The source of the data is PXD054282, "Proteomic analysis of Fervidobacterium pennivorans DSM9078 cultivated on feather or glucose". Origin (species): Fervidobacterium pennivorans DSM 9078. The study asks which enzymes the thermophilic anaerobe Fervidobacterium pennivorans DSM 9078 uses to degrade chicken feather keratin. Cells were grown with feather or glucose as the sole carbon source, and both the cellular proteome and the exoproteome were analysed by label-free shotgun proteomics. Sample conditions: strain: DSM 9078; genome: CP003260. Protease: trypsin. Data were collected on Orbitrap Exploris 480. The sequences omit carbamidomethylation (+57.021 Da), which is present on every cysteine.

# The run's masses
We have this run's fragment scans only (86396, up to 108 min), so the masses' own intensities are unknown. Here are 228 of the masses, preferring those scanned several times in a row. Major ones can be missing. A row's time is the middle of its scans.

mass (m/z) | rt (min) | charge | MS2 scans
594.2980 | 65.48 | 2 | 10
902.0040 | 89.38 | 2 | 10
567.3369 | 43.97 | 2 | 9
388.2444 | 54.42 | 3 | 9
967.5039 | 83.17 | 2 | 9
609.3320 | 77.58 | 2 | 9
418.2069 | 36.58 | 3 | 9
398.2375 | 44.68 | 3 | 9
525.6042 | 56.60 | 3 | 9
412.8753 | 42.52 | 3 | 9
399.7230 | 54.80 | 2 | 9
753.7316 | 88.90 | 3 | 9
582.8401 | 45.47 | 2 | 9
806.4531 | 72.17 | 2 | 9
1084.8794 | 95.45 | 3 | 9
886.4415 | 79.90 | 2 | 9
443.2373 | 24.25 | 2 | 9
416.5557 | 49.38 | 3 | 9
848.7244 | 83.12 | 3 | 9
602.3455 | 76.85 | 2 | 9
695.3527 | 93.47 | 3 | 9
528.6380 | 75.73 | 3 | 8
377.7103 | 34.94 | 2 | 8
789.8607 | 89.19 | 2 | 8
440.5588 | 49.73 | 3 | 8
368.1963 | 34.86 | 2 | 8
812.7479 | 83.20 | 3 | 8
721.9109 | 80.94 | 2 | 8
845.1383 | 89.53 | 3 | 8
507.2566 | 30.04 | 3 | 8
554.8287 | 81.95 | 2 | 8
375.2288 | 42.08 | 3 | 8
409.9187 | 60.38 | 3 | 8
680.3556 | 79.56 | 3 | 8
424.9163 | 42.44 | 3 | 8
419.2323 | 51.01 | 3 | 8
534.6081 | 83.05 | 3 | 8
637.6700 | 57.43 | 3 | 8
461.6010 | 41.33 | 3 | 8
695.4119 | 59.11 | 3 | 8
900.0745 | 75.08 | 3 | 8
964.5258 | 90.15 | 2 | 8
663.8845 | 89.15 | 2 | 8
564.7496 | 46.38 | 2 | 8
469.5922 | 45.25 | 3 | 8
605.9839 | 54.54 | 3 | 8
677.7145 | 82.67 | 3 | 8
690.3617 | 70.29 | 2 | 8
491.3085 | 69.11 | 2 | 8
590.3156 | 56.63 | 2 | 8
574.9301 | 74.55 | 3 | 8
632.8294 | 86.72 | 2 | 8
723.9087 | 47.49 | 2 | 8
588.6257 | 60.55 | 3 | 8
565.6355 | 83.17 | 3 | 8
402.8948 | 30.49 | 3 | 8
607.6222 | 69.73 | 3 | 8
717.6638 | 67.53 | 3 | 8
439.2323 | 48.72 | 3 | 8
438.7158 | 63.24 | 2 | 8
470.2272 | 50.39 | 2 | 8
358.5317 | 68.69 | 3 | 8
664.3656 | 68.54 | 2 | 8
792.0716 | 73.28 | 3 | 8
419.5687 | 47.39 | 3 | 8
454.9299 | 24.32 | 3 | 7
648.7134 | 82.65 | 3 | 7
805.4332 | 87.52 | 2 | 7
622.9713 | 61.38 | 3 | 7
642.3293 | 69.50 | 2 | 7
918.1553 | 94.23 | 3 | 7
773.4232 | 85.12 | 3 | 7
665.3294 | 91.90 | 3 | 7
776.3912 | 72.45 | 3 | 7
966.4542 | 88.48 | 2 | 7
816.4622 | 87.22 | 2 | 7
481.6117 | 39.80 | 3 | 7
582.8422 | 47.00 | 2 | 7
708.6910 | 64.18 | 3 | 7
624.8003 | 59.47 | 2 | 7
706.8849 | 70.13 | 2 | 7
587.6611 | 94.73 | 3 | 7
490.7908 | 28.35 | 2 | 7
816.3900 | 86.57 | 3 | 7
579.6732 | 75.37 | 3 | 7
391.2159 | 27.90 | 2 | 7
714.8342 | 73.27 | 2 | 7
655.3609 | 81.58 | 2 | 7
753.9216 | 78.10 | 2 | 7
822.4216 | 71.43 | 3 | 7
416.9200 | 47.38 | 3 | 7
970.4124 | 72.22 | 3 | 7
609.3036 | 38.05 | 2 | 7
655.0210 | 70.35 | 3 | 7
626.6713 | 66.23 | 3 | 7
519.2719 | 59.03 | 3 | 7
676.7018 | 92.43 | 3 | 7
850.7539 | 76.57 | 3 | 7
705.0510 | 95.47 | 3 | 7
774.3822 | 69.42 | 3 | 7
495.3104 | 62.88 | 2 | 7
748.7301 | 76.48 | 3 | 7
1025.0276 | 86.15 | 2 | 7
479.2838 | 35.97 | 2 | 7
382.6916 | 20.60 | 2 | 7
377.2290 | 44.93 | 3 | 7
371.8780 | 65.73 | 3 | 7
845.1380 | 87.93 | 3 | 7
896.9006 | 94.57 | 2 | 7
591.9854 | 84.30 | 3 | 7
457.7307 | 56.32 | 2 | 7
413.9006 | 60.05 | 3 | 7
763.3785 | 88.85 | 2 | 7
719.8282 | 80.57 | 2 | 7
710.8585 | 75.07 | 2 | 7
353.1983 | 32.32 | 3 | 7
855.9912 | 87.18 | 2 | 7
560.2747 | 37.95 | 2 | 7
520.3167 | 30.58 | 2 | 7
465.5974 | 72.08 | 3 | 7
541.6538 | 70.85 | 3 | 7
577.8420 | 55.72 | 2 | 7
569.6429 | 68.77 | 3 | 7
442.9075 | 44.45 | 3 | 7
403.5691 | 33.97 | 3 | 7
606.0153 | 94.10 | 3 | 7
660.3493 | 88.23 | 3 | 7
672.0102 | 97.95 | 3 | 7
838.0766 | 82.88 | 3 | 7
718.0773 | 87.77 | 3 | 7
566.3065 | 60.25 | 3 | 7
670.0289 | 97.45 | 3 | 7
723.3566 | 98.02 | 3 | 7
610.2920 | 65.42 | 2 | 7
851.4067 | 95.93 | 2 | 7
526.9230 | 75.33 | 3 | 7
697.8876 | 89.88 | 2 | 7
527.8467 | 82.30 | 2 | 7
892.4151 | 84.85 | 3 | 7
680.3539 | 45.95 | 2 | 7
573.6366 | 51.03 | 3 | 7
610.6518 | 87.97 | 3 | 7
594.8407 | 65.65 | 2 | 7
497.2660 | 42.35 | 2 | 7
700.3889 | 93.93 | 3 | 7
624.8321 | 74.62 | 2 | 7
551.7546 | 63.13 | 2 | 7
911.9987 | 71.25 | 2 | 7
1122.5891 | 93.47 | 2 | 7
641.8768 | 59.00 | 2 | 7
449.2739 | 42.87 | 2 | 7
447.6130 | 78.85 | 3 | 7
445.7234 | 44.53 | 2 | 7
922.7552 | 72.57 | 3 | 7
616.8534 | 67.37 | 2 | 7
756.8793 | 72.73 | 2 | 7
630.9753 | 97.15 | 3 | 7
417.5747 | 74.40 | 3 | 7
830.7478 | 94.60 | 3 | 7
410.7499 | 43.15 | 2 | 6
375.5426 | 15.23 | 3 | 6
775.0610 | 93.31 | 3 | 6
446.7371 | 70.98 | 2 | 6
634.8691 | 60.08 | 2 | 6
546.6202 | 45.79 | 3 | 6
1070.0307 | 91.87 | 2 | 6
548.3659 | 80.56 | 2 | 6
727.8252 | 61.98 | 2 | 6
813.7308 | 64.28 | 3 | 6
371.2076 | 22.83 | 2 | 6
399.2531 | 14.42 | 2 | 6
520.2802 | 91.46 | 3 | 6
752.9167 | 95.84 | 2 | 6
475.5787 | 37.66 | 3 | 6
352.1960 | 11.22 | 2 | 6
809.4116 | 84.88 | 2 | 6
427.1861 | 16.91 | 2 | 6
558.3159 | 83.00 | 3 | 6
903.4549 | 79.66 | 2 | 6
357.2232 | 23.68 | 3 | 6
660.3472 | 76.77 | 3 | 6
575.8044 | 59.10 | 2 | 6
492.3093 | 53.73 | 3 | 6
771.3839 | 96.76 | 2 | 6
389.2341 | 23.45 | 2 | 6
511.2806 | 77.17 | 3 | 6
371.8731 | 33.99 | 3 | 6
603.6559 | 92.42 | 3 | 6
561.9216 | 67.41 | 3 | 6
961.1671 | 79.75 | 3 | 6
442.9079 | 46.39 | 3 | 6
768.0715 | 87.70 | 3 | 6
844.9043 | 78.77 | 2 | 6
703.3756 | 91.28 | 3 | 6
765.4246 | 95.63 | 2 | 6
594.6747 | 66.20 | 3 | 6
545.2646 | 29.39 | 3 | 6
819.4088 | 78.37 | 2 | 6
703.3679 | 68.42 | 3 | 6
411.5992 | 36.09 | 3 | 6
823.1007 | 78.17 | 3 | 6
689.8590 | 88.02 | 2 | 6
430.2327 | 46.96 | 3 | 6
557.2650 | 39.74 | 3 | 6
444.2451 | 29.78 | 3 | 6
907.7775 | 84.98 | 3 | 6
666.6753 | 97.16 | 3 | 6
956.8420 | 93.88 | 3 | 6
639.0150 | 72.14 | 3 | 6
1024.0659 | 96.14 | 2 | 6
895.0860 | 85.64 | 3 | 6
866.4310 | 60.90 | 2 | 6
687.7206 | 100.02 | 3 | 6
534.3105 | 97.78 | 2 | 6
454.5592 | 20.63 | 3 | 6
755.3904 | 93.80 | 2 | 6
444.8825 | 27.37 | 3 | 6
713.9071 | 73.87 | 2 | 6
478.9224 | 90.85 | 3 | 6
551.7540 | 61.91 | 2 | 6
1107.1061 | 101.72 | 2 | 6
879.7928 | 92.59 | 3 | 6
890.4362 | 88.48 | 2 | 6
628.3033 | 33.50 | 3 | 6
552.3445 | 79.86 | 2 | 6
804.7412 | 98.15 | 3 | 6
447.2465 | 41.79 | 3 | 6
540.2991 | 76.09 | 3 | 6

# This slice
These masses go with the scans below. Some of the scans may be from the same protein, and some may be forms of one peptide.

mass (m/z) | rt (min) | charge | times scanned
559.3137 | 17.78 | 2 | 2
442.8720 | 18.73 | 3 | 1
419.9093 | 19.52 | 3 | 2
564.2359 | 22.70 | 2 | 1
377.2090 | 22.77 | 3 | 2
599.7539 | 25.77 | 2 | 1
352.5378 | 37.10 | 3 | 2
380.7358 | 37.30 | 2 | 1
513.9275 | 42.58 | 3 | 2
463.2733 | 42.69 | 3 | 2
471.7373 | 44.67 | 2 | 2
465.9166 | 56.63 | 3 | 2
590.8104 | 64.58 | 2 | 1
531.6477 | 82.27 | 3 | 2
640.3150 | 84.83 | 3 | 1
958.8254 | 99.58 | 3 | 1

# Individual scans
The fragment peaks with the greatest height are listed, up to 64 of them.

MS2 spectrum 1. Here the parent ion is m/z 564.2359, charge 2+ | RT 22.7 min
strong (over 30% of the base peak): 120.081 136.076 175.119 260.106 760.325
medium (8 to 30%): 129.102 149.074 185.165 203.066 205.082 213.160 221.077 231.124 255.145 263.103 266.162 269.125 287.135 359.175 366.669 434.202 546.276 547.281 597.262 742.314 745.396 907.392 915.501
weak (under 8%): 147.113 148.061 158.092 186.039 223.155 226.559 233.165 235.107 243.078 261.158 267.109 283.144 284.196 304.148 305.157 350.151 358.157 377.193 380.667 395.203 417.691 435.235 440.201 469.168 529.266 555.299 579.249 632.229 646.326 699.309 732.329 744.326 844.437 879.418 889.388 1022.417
Best candidate: KHESDYFDS
Reliability: confident
Protein: Glycine--tRNA ligase beta subunit (glyS, H9UCQ5)
Peak identities:
120.081 imm(F)
136.076 imm(Y)
203.066 y2-H2O
221.077 y2
266.162 b2
377.193 b3-H2O
380.667 b6 2+
395.203 b3
469.168 int(HESD)
579.249 b5-H2O
597.262 b5
732.329 a6
742.314 b6-H2O
760.325 b6
889.388 b7-H2O
907.392 b7
1022.417 b8

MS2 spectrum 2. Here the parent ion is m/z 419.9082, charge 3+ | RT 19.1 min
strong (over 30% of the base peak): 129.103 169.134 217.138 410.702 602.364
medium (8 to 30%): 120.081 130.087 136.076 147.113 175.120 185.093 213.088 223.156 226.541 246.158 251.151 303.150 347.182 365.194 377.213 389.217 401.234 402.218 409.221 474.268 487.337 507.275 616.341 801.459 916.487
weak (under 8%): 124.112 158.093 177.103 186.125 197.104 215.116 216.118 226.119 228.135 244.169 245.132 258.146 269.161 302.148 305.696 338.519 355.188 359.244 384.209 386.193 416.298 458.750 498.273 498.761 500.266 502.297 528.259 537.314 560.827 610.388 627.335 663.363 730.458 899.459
Best candidate: HLNYKDALRK
Reliability: confident
Protein: Glycine--tRNA ligase beta subunit (glyS, H9UCQ5)
Peak identities:
129.103 y1-H2O
130.087 y1-NH3
136.076 imm(Y)
147.113 y1
223.156 a2
244.169 y4 2+
251.151 b2
347.182 b3-H2O
365.194 b3
386.193 b6 2+
416.298 y3
487.337 y4
500.266 a4
528.259 b4
560.827 y9 2+
602.364 y5
730.458 y6
Likely also present: IMPDGKNINQK, charge 3, m/z 419.89; its peaks: b2 245.132, y3 389.217, y4 502.297, y5 616.341, y7 801.459, y8 916.487

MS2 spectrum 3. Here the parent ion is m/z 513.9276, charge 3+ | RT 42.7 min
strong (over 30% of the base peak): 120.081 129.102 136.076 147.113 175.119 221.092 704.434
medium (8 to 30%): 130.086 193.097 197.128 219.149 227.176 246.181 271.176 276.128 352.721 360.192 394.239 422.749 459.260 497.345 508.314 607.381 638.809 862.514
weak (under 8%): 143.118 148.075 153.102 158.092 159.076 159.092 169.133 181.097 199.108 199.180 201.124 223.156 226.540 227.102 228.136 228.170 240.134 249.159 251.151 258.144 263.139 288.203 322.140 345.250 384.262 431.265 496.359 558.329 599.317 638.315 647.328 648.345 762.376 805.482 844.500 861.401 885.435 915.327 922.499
Best candidate: FVQNEEKELFEK
Reliability: probable
Protein: Glycine--tRNA ligase beta subunit (glyS, H9UCQ5)
Peak identities:
120.081 imm(F)
129.102 y1-H2O
130.086 y1-NH3
147.113 y1
219.149 a2
258.144 y2-H2O
638.315 y10-H2O 2+
638.809 y10-NH3 2+
647.328 y10 2+
922.499 y7
Likely also present: YGTPVYVVK, charge 2, m/z 513.29; its peaks: b2 221.092, y2 246.181, b3 322.140, y3 345.250, y4 508.314, y5 607.381, y6 704.434, y7 805.482

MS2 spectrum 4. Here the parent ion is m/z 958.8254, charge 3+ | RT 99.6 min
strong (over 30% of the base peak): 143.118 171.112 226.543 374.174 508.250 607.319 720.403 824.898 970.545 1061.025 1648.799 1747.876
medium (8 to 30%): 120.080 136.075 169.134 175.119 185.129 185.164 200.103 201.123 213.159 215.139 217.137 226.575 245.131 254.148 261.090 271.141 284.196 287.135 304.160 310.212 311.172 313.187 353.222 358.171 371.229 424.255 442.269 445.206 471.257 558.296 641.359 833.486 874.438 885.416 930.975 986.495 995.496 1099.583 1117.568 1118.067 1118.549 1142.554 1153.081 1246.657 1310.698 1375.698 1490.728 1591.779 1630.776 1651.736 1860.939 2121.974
Best candidate: GILSAQAIMELVGTDEFEHLLVGFER
Reliability: confident
Protein: Glycine--tRNA ligase beta subunit (glyS, H9UCQ5)
Peak identities:
120.080 imm(F)
143.118 a2
171.112 b2
175.119 y1
185.129 int(AI)
185.164 int(LV-CO)
200.103 int(AQ)
201.123 int(LS)
213.159 int(LV)
217.137 int(IM-CO)
245.131 int(IM)
261.090 int(ME)
271.141 int(AQA)
284.196 b3
287.135 y2-NH3
304.160 y2
313.187 int(QAI)
353.222 b4-H2O
358.171 int(SAQA)
371.229 b4
374.174 int(IME)
424.255 b5-H2O
442.269 b5
508.250 y4
607.319 y5
641.359 b7
720.403 y6
824.898 y14 2+
833.486 y7
874.438 y15 2+
930.975 y16 2+
970.545 y8
986.495 y17-H2O 2+
995.496 y17 2+
1061.025 y18 2+
1099.583 y9
1117.568 y19 2+
1118.067 y19 2+ isotope
1153.081 y20 2+
1246.657 y10
1375.698 y11
1490.728 y12
1591.779 y13
1630.776 y14-H2O
1648.799 y14
1747.876 y15
1860.939 y16

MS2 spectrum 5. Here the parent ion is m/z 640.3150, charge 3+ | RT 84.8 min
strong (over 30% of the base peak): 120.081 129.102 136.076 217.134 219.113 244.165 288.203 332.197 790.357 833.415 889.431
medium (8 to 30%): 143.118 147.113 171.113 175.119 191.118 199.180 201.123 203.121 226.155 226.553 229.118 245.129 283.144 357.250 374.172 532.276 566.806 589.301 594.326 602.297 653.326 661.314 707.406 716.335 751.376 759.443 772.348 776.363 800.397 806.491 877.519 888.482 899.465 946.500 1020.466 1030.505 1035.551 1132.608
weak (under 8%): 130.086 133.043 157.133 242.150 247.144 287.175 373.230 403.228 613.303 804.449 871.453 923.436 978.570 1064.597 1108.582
Best candidate: YFDKVFVMVEEEDIR
Reliability: confident
Protein: Glycine--tRNA ligase beta subunit (glyS, H9UCQ5)
Peak identities:
120.081 imm(F)
136.076 imm(Y)
175.119 y1
283.144 a2
288.203 y2
403.228 y3
532.276 y4
653.326 b5
661.314 y5
772.348 y6-H2O
790.357 y6
800.397 b6
889.431 y7
899.465 b7
1020.466 y8
1030.505 b8

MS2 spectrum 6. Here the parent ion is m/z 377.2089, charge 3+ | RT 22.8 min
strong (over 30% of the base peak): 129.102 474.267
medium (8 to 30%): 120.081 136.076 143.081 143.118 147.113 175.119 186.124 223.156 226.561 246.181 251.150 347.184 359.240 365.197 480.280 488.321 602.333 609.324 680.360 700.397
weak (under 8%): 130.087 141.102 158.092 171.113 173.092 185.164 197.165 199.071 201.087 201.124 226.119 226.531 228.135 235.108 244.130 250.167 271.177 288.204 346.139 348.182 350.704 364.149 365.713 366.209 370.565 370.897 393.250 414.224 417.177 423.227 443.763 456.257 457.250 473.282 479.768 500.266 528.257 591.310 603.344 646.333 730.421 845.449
Against scan 2, this peptide measures about 128.10 Da lighter. Recurring here: that scan's b2, b3 and b4. Moved by the same mass: scan 2's y3 to 288.204 (y2 here), y4 to 359.240 (y3 here), y5 to 474.267 (y4 here).
Best candidate: HLNYKDALR
Reliability: confident
Protein: Glycine--tRNA ligase beta subunit (glyS, H9UCQ5)
Peak identities:
136.076 imm(Y)
158.092 y1-NH3
175.119 y1
223.156 a2
251.150 b2
271.177 y2-NH3
288.204 y2
347.184 b3-H2O
359.240 y3
365.197 b3
456.257 y4-H2O
474.267 y4
528.257 b4

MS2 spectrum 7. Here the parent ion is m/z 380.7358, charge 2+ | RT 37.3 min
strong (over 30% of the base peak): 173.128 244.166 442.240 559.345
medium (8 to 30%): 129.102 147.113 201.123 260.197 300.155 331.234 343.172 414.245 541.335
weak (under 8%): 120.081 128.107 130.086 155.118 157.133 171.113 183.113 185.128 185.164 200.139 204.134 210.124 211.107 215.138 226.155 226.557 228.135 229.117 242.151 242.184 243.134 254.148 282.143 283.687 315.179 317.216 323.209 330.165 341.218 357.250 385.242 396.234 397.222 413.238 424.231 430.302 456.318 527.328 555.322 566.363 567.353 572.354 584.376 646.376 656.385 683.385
Best candidate: no reliable match

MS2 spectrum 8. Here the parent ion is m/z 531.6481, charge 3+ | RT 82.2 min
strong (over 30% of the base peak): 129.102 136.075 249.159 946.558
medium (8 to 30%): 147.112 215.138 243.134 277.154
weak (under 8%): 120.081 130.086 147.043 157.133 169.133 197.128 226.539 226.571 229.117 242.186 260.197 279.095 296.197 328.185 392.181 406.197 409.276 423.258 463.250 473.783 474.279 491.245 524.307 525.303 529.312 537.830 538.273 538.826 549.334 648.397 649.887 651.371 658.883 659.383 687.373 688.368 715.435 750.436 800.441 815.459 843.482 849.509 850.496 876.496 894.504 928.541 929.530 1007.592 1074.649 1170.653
Best candidate: YLEIKPVVLDYIK
Reliability: confident
Protein: Glycine--tRNA ligase beta subunit (glyS, H9UCQ5)
Peak identities:
129.102 y1-H2O
130.086 y1-NH3
136.075 imm(Y)
147.112 y1
169.133 int(PV-CO)
197.128 int(PV)
215.138 int(LE-CO)
229.117 int(LD)
242.186 y2-H2O
243.134 int(LE)
249.159 a2
260.197 y2
277.154 b2
279.095 int(DY)
296.197 int(PVV)
328.185 int(VLD)
392.181 int(LDY)
406.197 b3
423.258 y3
473.783 y8 2+
491.245 int(VLDY)
524.307 int(PVVLD)
529.312 y9-NH3 2+
537.830 y9 2+
649.887 y11-H2O 2+
651.371 y5
687.373 int(PVVLDY)
715.435 y12 2+
750.436 y6
849.509 y7
928.541 y8-H2O
929.530 y8-NH3
946.558 y8
1074.649 y9

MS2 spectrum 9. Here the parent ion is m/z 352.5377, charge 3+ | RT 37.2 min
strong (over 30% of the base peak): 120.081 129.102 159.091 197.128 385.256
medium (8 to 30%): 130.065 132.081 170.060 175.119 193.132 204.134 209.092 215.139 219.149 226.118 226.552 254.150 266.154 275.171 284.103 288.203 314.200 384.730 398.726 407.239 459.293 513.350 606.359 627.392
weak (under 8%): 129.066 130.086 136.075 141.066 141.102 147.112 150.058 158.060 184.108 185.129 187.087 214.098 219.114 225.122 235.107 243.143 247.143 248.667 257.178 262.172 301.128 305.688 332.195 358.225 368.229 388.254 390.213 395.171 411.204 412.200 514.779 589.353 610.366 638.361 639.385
Best candidate: ELWNKPLR
Reliability: confident
Protein: Glycine--tRNA ligase beta subunit (glyS, H9UCQ5)
Peak identities:
159.091 imm(W)
175.119 y1
193.132 y3 2+
215.139 a2
225.122 b2-H2O
243.143 int(NK)
248.667 y4-NH3 2+
257.178 y4 2+
288.203 y2
301.128 int(WN)
305.688 y5-NH3 2+
314.200 y5 2+
368.229 y3-NH3
385.256 y3
398.726 y6-NH3 2+
407.239 y6 2+
411.204 b3-H2O
513.350 y4
610.366 y5-NH3
627.392 y5
Likely also present: VFALAGK, charge 2, m/z 353.22; its peaks: y1 147.112, y2 204.134, b2 247.143, y3 275.171, y4 388.254, y5 459.293, y6 606.359

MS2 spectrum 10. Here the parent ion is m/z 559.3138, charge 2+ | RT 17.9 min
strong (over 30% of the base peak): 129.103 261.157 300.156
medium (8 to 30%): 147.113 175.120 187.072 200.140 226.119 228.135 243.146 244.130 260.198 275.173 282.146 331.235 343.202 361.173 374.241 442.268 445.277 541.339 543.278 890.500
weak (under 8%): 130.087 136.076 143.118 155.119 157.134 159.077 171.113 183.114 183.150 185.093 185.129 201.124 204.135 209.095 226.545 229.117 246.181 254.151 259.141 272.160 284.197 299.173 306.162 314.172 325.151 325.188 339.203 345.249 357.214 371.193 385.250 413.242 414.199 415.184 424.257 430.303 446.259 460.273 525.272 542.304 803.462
Best candidate: unidentified

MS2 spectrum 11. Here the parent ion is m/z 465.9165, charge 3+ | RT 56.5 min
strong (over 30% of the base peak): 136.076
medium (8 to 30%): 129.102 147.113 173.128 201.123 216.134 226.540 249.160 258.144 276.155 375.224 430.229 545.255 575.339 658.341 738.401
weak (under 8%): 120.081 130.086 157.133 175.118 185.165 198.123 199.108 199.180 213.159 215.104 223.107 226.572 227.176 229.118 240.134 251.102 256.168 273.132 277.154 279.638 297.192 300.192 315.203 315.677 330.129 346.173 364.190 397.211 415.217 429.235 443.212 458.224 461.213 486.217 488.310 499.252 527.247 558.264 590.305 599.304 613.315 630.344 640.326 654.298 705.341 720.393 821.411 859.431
Best candidate: SKVDDIYSIVEK
Reliability: confident
Protein: Glycine--tRNA ligase beta subunit (glyS, H9UCQ5)
Peak identities:
129.102 y1-H2O
130.086 y1-NH3
136.076 imm(Y)
147.113 y1
173.128 int(SI-CO)
185.165 int(IV-CO)
198.123 b2-H2O
199.108 b2-NH3
201.123 int(SI)
213.159 int(IV)
215.104 int(VD)
216.134 b2
223.107 int(YS-CO)
229.118 int(DI)
249.160 int(IY-CO)
251.102 int(YS)
258.144 y2-H2O
273.132 b5 2+
276.155 y2
277.154 int(IY)
297.192 b3-H2O
300.192 int(SIV)
315.203 b3
330.129 int(VDD)
346.173 int(IYS-H2O)
364.190 int(IYS)
375.224 y3
429.235 int(SIVE)
430.229 b4
443.212 int(VDDI)
458.224 int(KVDD)
488.310 y4
527.247 b5-H2O
545.255 b5
575.339 y5
630.344 a6
640.326 b6-H2O
658.341 b6
720.393 y6-H2O
738.401 y6
821.411 b7

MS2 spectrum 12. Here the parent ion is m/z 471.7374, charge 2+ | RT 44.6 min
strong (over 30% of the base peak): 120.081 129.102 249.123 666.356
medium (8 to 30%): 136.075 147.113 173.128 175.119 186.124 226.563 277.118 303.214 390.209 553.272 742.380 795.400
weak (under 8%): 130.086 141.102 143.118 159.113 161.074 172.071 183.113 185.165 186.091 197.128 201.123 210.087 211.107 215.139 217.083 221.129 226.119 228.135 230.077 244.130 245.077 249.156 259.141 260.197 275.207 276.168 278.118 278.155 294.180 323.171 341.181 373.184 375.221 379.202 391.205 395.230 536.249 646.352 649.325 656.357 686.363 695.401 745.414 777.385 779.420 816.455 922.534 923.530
Best candidate: FELYNTR
Reliability: confident
Protein: Glycine--tRNA ligase beta subunit (glyS, H9UCQ5)
Peak identities:
120.081 imm(F)
136.075 imm(Y)
175.119 y1
249.123 a2
259.141 y2-NH3
276.168 y2
277.118 b2
373.184 y3-NH3
536.249 y4-NH3
553.272 b4
649.325 y5-NH3
666.356 y5
777.385 y6-H2O
795.400 y6

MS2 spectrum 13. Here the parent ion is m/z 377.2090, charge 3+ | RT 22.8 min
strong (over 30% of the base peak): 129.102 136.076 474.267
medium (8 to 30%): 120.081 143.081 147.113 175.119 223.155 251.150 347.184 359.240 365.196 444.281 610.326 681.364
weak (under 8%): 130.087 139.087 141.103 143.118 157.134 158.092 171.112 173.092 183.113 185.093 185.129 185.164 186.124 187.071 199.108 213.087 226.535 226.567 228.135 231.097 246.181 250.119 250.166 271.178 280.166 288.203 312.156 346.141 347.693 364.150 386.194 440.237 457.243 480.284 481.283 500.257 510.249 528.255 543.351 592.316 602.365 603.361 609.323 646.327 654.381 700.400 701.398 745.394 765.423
The same precursor as scan 6 and at about the same time. The peaks in common include that scan's b2, b3, b4, y1, y2, y3 and y4.
Best candidate: HLNYKDALR
Reliability: confident
Protein: Glycine--tRNA ligase beta subunit (glyS, H9UCQ5)
Peak identities:
136.076 imm(Y)
157.134 int(AL-CO)
158.092 y1-NH3
175.119 y1
185.129 int(AL)
187.071 int(DA)
223.155 a2
228.135 int(LN)
251.150 b2
271.178 y2-NH3
288.203 y2
347.184 b3-H2O
359.240 y3
365.196 b3
386.194 b6 2+
440.237 y7 2+
457.243 y4-NH3
474.267 y4
510.249 b4-H2O
528.255 b4
602.365 y5
765.423 y6

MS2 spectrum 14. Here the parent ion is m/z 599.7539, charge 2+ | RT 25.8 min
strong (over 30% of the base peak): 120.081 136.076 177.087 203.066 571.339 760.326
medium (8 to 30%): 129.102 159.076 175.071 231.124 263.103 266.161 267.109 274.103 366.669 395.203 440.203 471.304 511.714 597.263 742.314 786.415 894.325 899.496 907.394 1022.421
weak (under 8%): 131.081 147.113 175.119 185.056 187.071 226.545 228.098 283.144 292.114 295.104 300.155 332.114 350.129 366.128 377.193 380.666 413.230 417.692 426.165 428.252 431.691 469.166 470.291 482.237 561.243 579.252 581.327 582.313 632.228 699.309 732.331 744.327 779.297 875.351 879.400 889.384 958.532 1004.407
Best candidate: HESDYFDSAK
Reliability: likely
Protein: Glycine--tRNA ligase beta subunit (glyS, H9UCQ5), if the peptide is right
Peak identities:
120.081 imm(F)
129.102 y1-H2O
136.076 imm(Y)
147.113 y1
267.109 b2
274.103 int(DSA)
366.128 int(SDY)
426.165 int(DYF)
469.166 b4
632.228 b5
779.297 b6
894.325 b7

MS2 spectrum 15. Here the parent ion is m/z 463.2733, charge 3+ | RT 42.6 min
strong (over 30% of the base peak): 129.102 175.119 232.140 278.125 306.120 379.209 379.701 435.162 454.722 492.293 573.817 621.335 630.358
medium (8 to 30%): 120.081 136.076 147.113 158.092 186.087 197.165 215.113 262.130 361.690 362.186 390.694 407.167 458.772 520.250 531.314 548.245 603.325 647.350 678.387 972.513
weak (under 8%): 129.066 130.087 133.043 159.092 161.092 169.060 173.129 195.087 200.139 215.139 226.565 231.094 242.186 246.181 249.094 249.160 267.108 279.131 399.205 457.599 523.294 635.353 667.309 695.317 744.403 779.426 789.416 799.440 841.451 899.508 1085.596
Best candidate: KITELRPFIDR
Reliability: confident
Protein: Glycine--tRNA ligase beta subunit (glyS, H9UCQ5)
Peak identities:
120.081 imm(F)
158.092 y1-NH3
175.119 y1
242.186 b2
457.599 precursor-NH3 3+
458.772 y7 2+
523.294 y8 2+
573.817 y9 2+
630.358 y10 2+
647.350 y5
899.508 y7-NH3

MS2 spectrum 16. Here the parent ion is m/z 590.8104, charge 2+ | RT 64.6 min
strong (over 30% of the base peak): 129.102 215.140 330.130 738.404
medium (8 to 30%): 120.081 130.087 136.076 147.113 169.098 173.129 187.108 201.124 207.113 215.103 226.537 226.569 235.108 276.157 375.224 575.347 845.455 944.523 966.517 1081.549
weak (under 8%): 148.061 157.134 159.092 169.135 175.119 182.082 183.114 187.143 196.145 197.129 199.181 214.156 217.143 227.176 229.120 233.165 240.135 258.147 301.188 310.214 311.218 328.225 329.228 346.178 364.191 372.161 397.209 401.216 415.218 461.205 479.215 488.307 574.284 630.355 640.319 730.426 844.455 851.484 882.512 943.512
Relative to scan 11, this peptide measures about 215.12 Da lighter. Shared peaks include scan 11's y1, y2, y3, y4, y5 and y6. Shifted by that mass: scan 11's b4 to 215.103 (b2 here), b5 to 330.130 (b3 here).
Best candidate: VDDIYSIVEK
Reliability: confident
Protein: Glycine--tRNA ligase beta subunit (glyS, H9UCQ5)
Peak identities:
129.102 y1-H2O
130.087 y1-NH3
136.076 imm(Y)
147.113 y1
187.108 a2
215.103 b2
258.147 y2-H2O
276.157 y2
330.130 b3
375.224 y3
479.215 int(DIYS)
488.307 y4
575.347 y5
738.404 y6
851.484 y7
966.517 y8
1081.549 y9

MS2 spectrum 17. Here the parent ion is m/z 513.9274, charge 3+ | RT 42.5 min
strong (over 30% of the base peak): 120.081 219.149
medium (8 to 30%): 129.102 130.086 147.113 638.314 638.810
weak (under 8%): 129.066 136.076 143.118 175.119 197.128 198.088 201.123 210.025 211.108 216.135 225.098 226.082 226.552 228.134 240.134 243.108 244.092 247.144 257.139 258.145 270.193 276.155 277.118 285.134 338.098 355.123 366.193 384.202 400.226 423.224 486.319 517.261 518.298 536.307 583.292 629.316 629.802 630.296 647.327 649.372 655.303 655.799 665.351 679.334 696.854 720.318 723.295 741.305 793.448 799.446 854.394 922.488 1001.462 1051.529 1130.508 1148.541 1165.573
Best candidate: FVQNEEKELFEK
Reliability: confident
Protein: Glycine--tRNA ligase beta subunit (glyS, H9UCQ5)
Peak identities:
120.081 imm(F)
129.102 y1-H2O
130.086 y1-NH3
147.113 y1
219.149 a2
226.082 int(NE-H2O)
228.134 int(VQ)
243.108 int(QN)
244.092 int(NE)
247.144 b2
258.145 y2-H2O
276.155 y2
277.118 int(FE)
423.224 y3
517.261 y8-H2O 2+
518.298 y4-H2O
536.307 y4
583.292 y9 2+
638.314 y10-H2O 2+
638.810 y10-NH3 2+
665.351 y5
696.854 y11 2+
793.448 y6
922.488 y7
1051.529 y8
1148.541 y9-NH3
1165.573 y9

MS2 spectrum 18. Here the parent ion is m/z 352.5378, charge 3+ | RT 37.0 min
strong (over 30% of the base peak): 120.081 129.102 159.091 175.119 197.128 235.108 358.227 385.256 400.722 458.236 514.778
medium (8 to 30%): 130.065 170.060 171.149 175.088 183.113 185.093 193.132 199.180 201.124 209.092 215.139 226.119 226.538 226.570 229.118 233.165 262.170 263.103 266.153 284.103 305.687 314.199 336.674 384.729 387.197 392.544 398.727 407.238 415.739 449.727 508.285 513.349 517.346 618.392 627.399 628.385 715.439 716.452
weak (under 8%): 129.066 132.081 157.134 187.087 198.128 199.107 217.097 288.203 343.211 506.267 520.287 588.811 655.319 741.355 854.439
Same precursor as scan 9 and at about the same time. Recurring here: that scan's y1, y2, y3, y3 2+, y4, y5, y5 2+ and y6 2+.
Best candidate: ELWNKPLR
Reliability: confident
Protein: Glycine--tRNA ligase beta subunit (glyS, H9UCQ5)
Peak identities:
159.091 imm(W)
175.119 y1
193.132 y3 2+
215.139 a2
288.203 y2
305.687 y5-NH3 2+
314.199 y5 2+
385.256 y3
398.727 y6-NH3 2+
407.238 y6 2+
513.349 y4
627.399 y5

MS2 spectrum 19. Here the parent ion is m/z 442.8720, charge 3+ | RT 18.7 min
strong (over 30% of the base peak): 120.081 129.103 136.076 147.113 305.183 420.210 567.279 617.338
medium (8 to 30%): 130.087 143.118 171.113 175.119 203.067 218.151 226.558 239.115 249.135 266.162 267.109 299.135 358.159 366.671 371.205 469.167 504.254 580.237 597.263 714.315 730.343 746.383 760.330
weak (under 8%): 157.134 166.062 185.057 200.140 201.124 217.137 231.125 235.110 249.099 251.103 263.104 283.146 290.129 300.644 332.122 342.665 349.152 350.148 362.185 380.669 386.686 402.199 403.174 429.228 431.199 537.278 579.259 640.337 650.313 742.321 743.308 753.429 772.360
Against scan 1, the neutral mass is about 199.14 Da heavier. Shared peaks include that scan's b2, b5, b6 and b6 2+. Shifted by that mass: that scan's y2 to 420.210 (y4 here).
Best candidate: KHESDYFDSAK
Reliability: confident
Protein: Glycine--tRNA ligase beta subunit (glyS, H9UCQ5)
Peak identities:
120.081 imm(F)
129.103 y1-H2O
130.087 y1-NH3
136.076 imm(Y)
147.113 y1
185.057 int(SD-H2O)
200.140 y2-H2O
201.124 y2-NH3
203.067 int(SD)
218.151 y2
235.110 int(FD-CO)
239.115 int(HE-CO)
249.099 int(HE-H2O)
249.135 b2-NH3
263.104 int(FD)
266.162 b2
267.109 int(HE)
290.129 b5-H2O 2+
299.135 b5 2+
305.183 y3
380.669 b6 2+
402.199 y4-H2O
420.210 y4
469.167 int(HESD)
567.279 y5
579.259 b5-H2O
580.237 b5-NH3
597.263 b5
730.343 y6
742.321 b6-H2O
743.308 b6-NH3
760.330 b6

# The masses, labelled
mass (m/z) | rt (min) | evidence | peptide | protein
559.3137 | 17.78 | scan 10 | unlabelled | -
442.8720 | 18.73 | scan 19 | KHESDYFDSAK | glyS
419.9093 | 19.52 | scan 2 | HLNYKDALRK | glyS
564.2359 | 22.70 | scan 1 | KHESDYFDS | glyS
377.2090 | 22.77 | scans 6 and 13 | HLNYKDALR | glyS
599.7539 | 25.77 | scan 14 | HESDYFDSAK (uncertain) | glyS, if the peptide is right
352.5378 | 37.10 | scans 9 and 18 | ELWNKPLR | glyS
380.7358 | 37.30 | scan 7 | unlabelled | -
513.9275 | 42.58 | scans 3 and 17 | FVQNEEKELFEK | glyS
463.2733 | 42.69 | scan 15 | KITELRPFIDR | glyS
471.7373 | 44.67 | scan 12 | FELYNTR | glyS
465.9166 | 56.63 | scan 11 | SKVDDIYSIVEK | glyS
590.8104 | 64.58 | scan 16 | VDDIYSIVEK | glyS
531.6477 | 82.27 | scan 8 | YLEIKPVVLDYIK | glyS
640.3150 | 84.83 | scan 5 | YFDKVFVMVEEEDIR | glyS
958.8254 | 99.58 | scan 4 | GILSAQAIMELVGTDEFEHLLVGFER | glyS

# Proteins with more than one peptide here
- Scans 1, 2, 3, 4, 5, 6, 8, 9, 11, 12, 13, 15, 16, 17, 18 and 19: 13 peptides of Glycine--tRNA ligase beta subunit (glyS, H9UCQ5). These scans cover residues 469-480, 514-520, 531-564 and 571-641 of its 670 residues. Scan 14 may belong here too.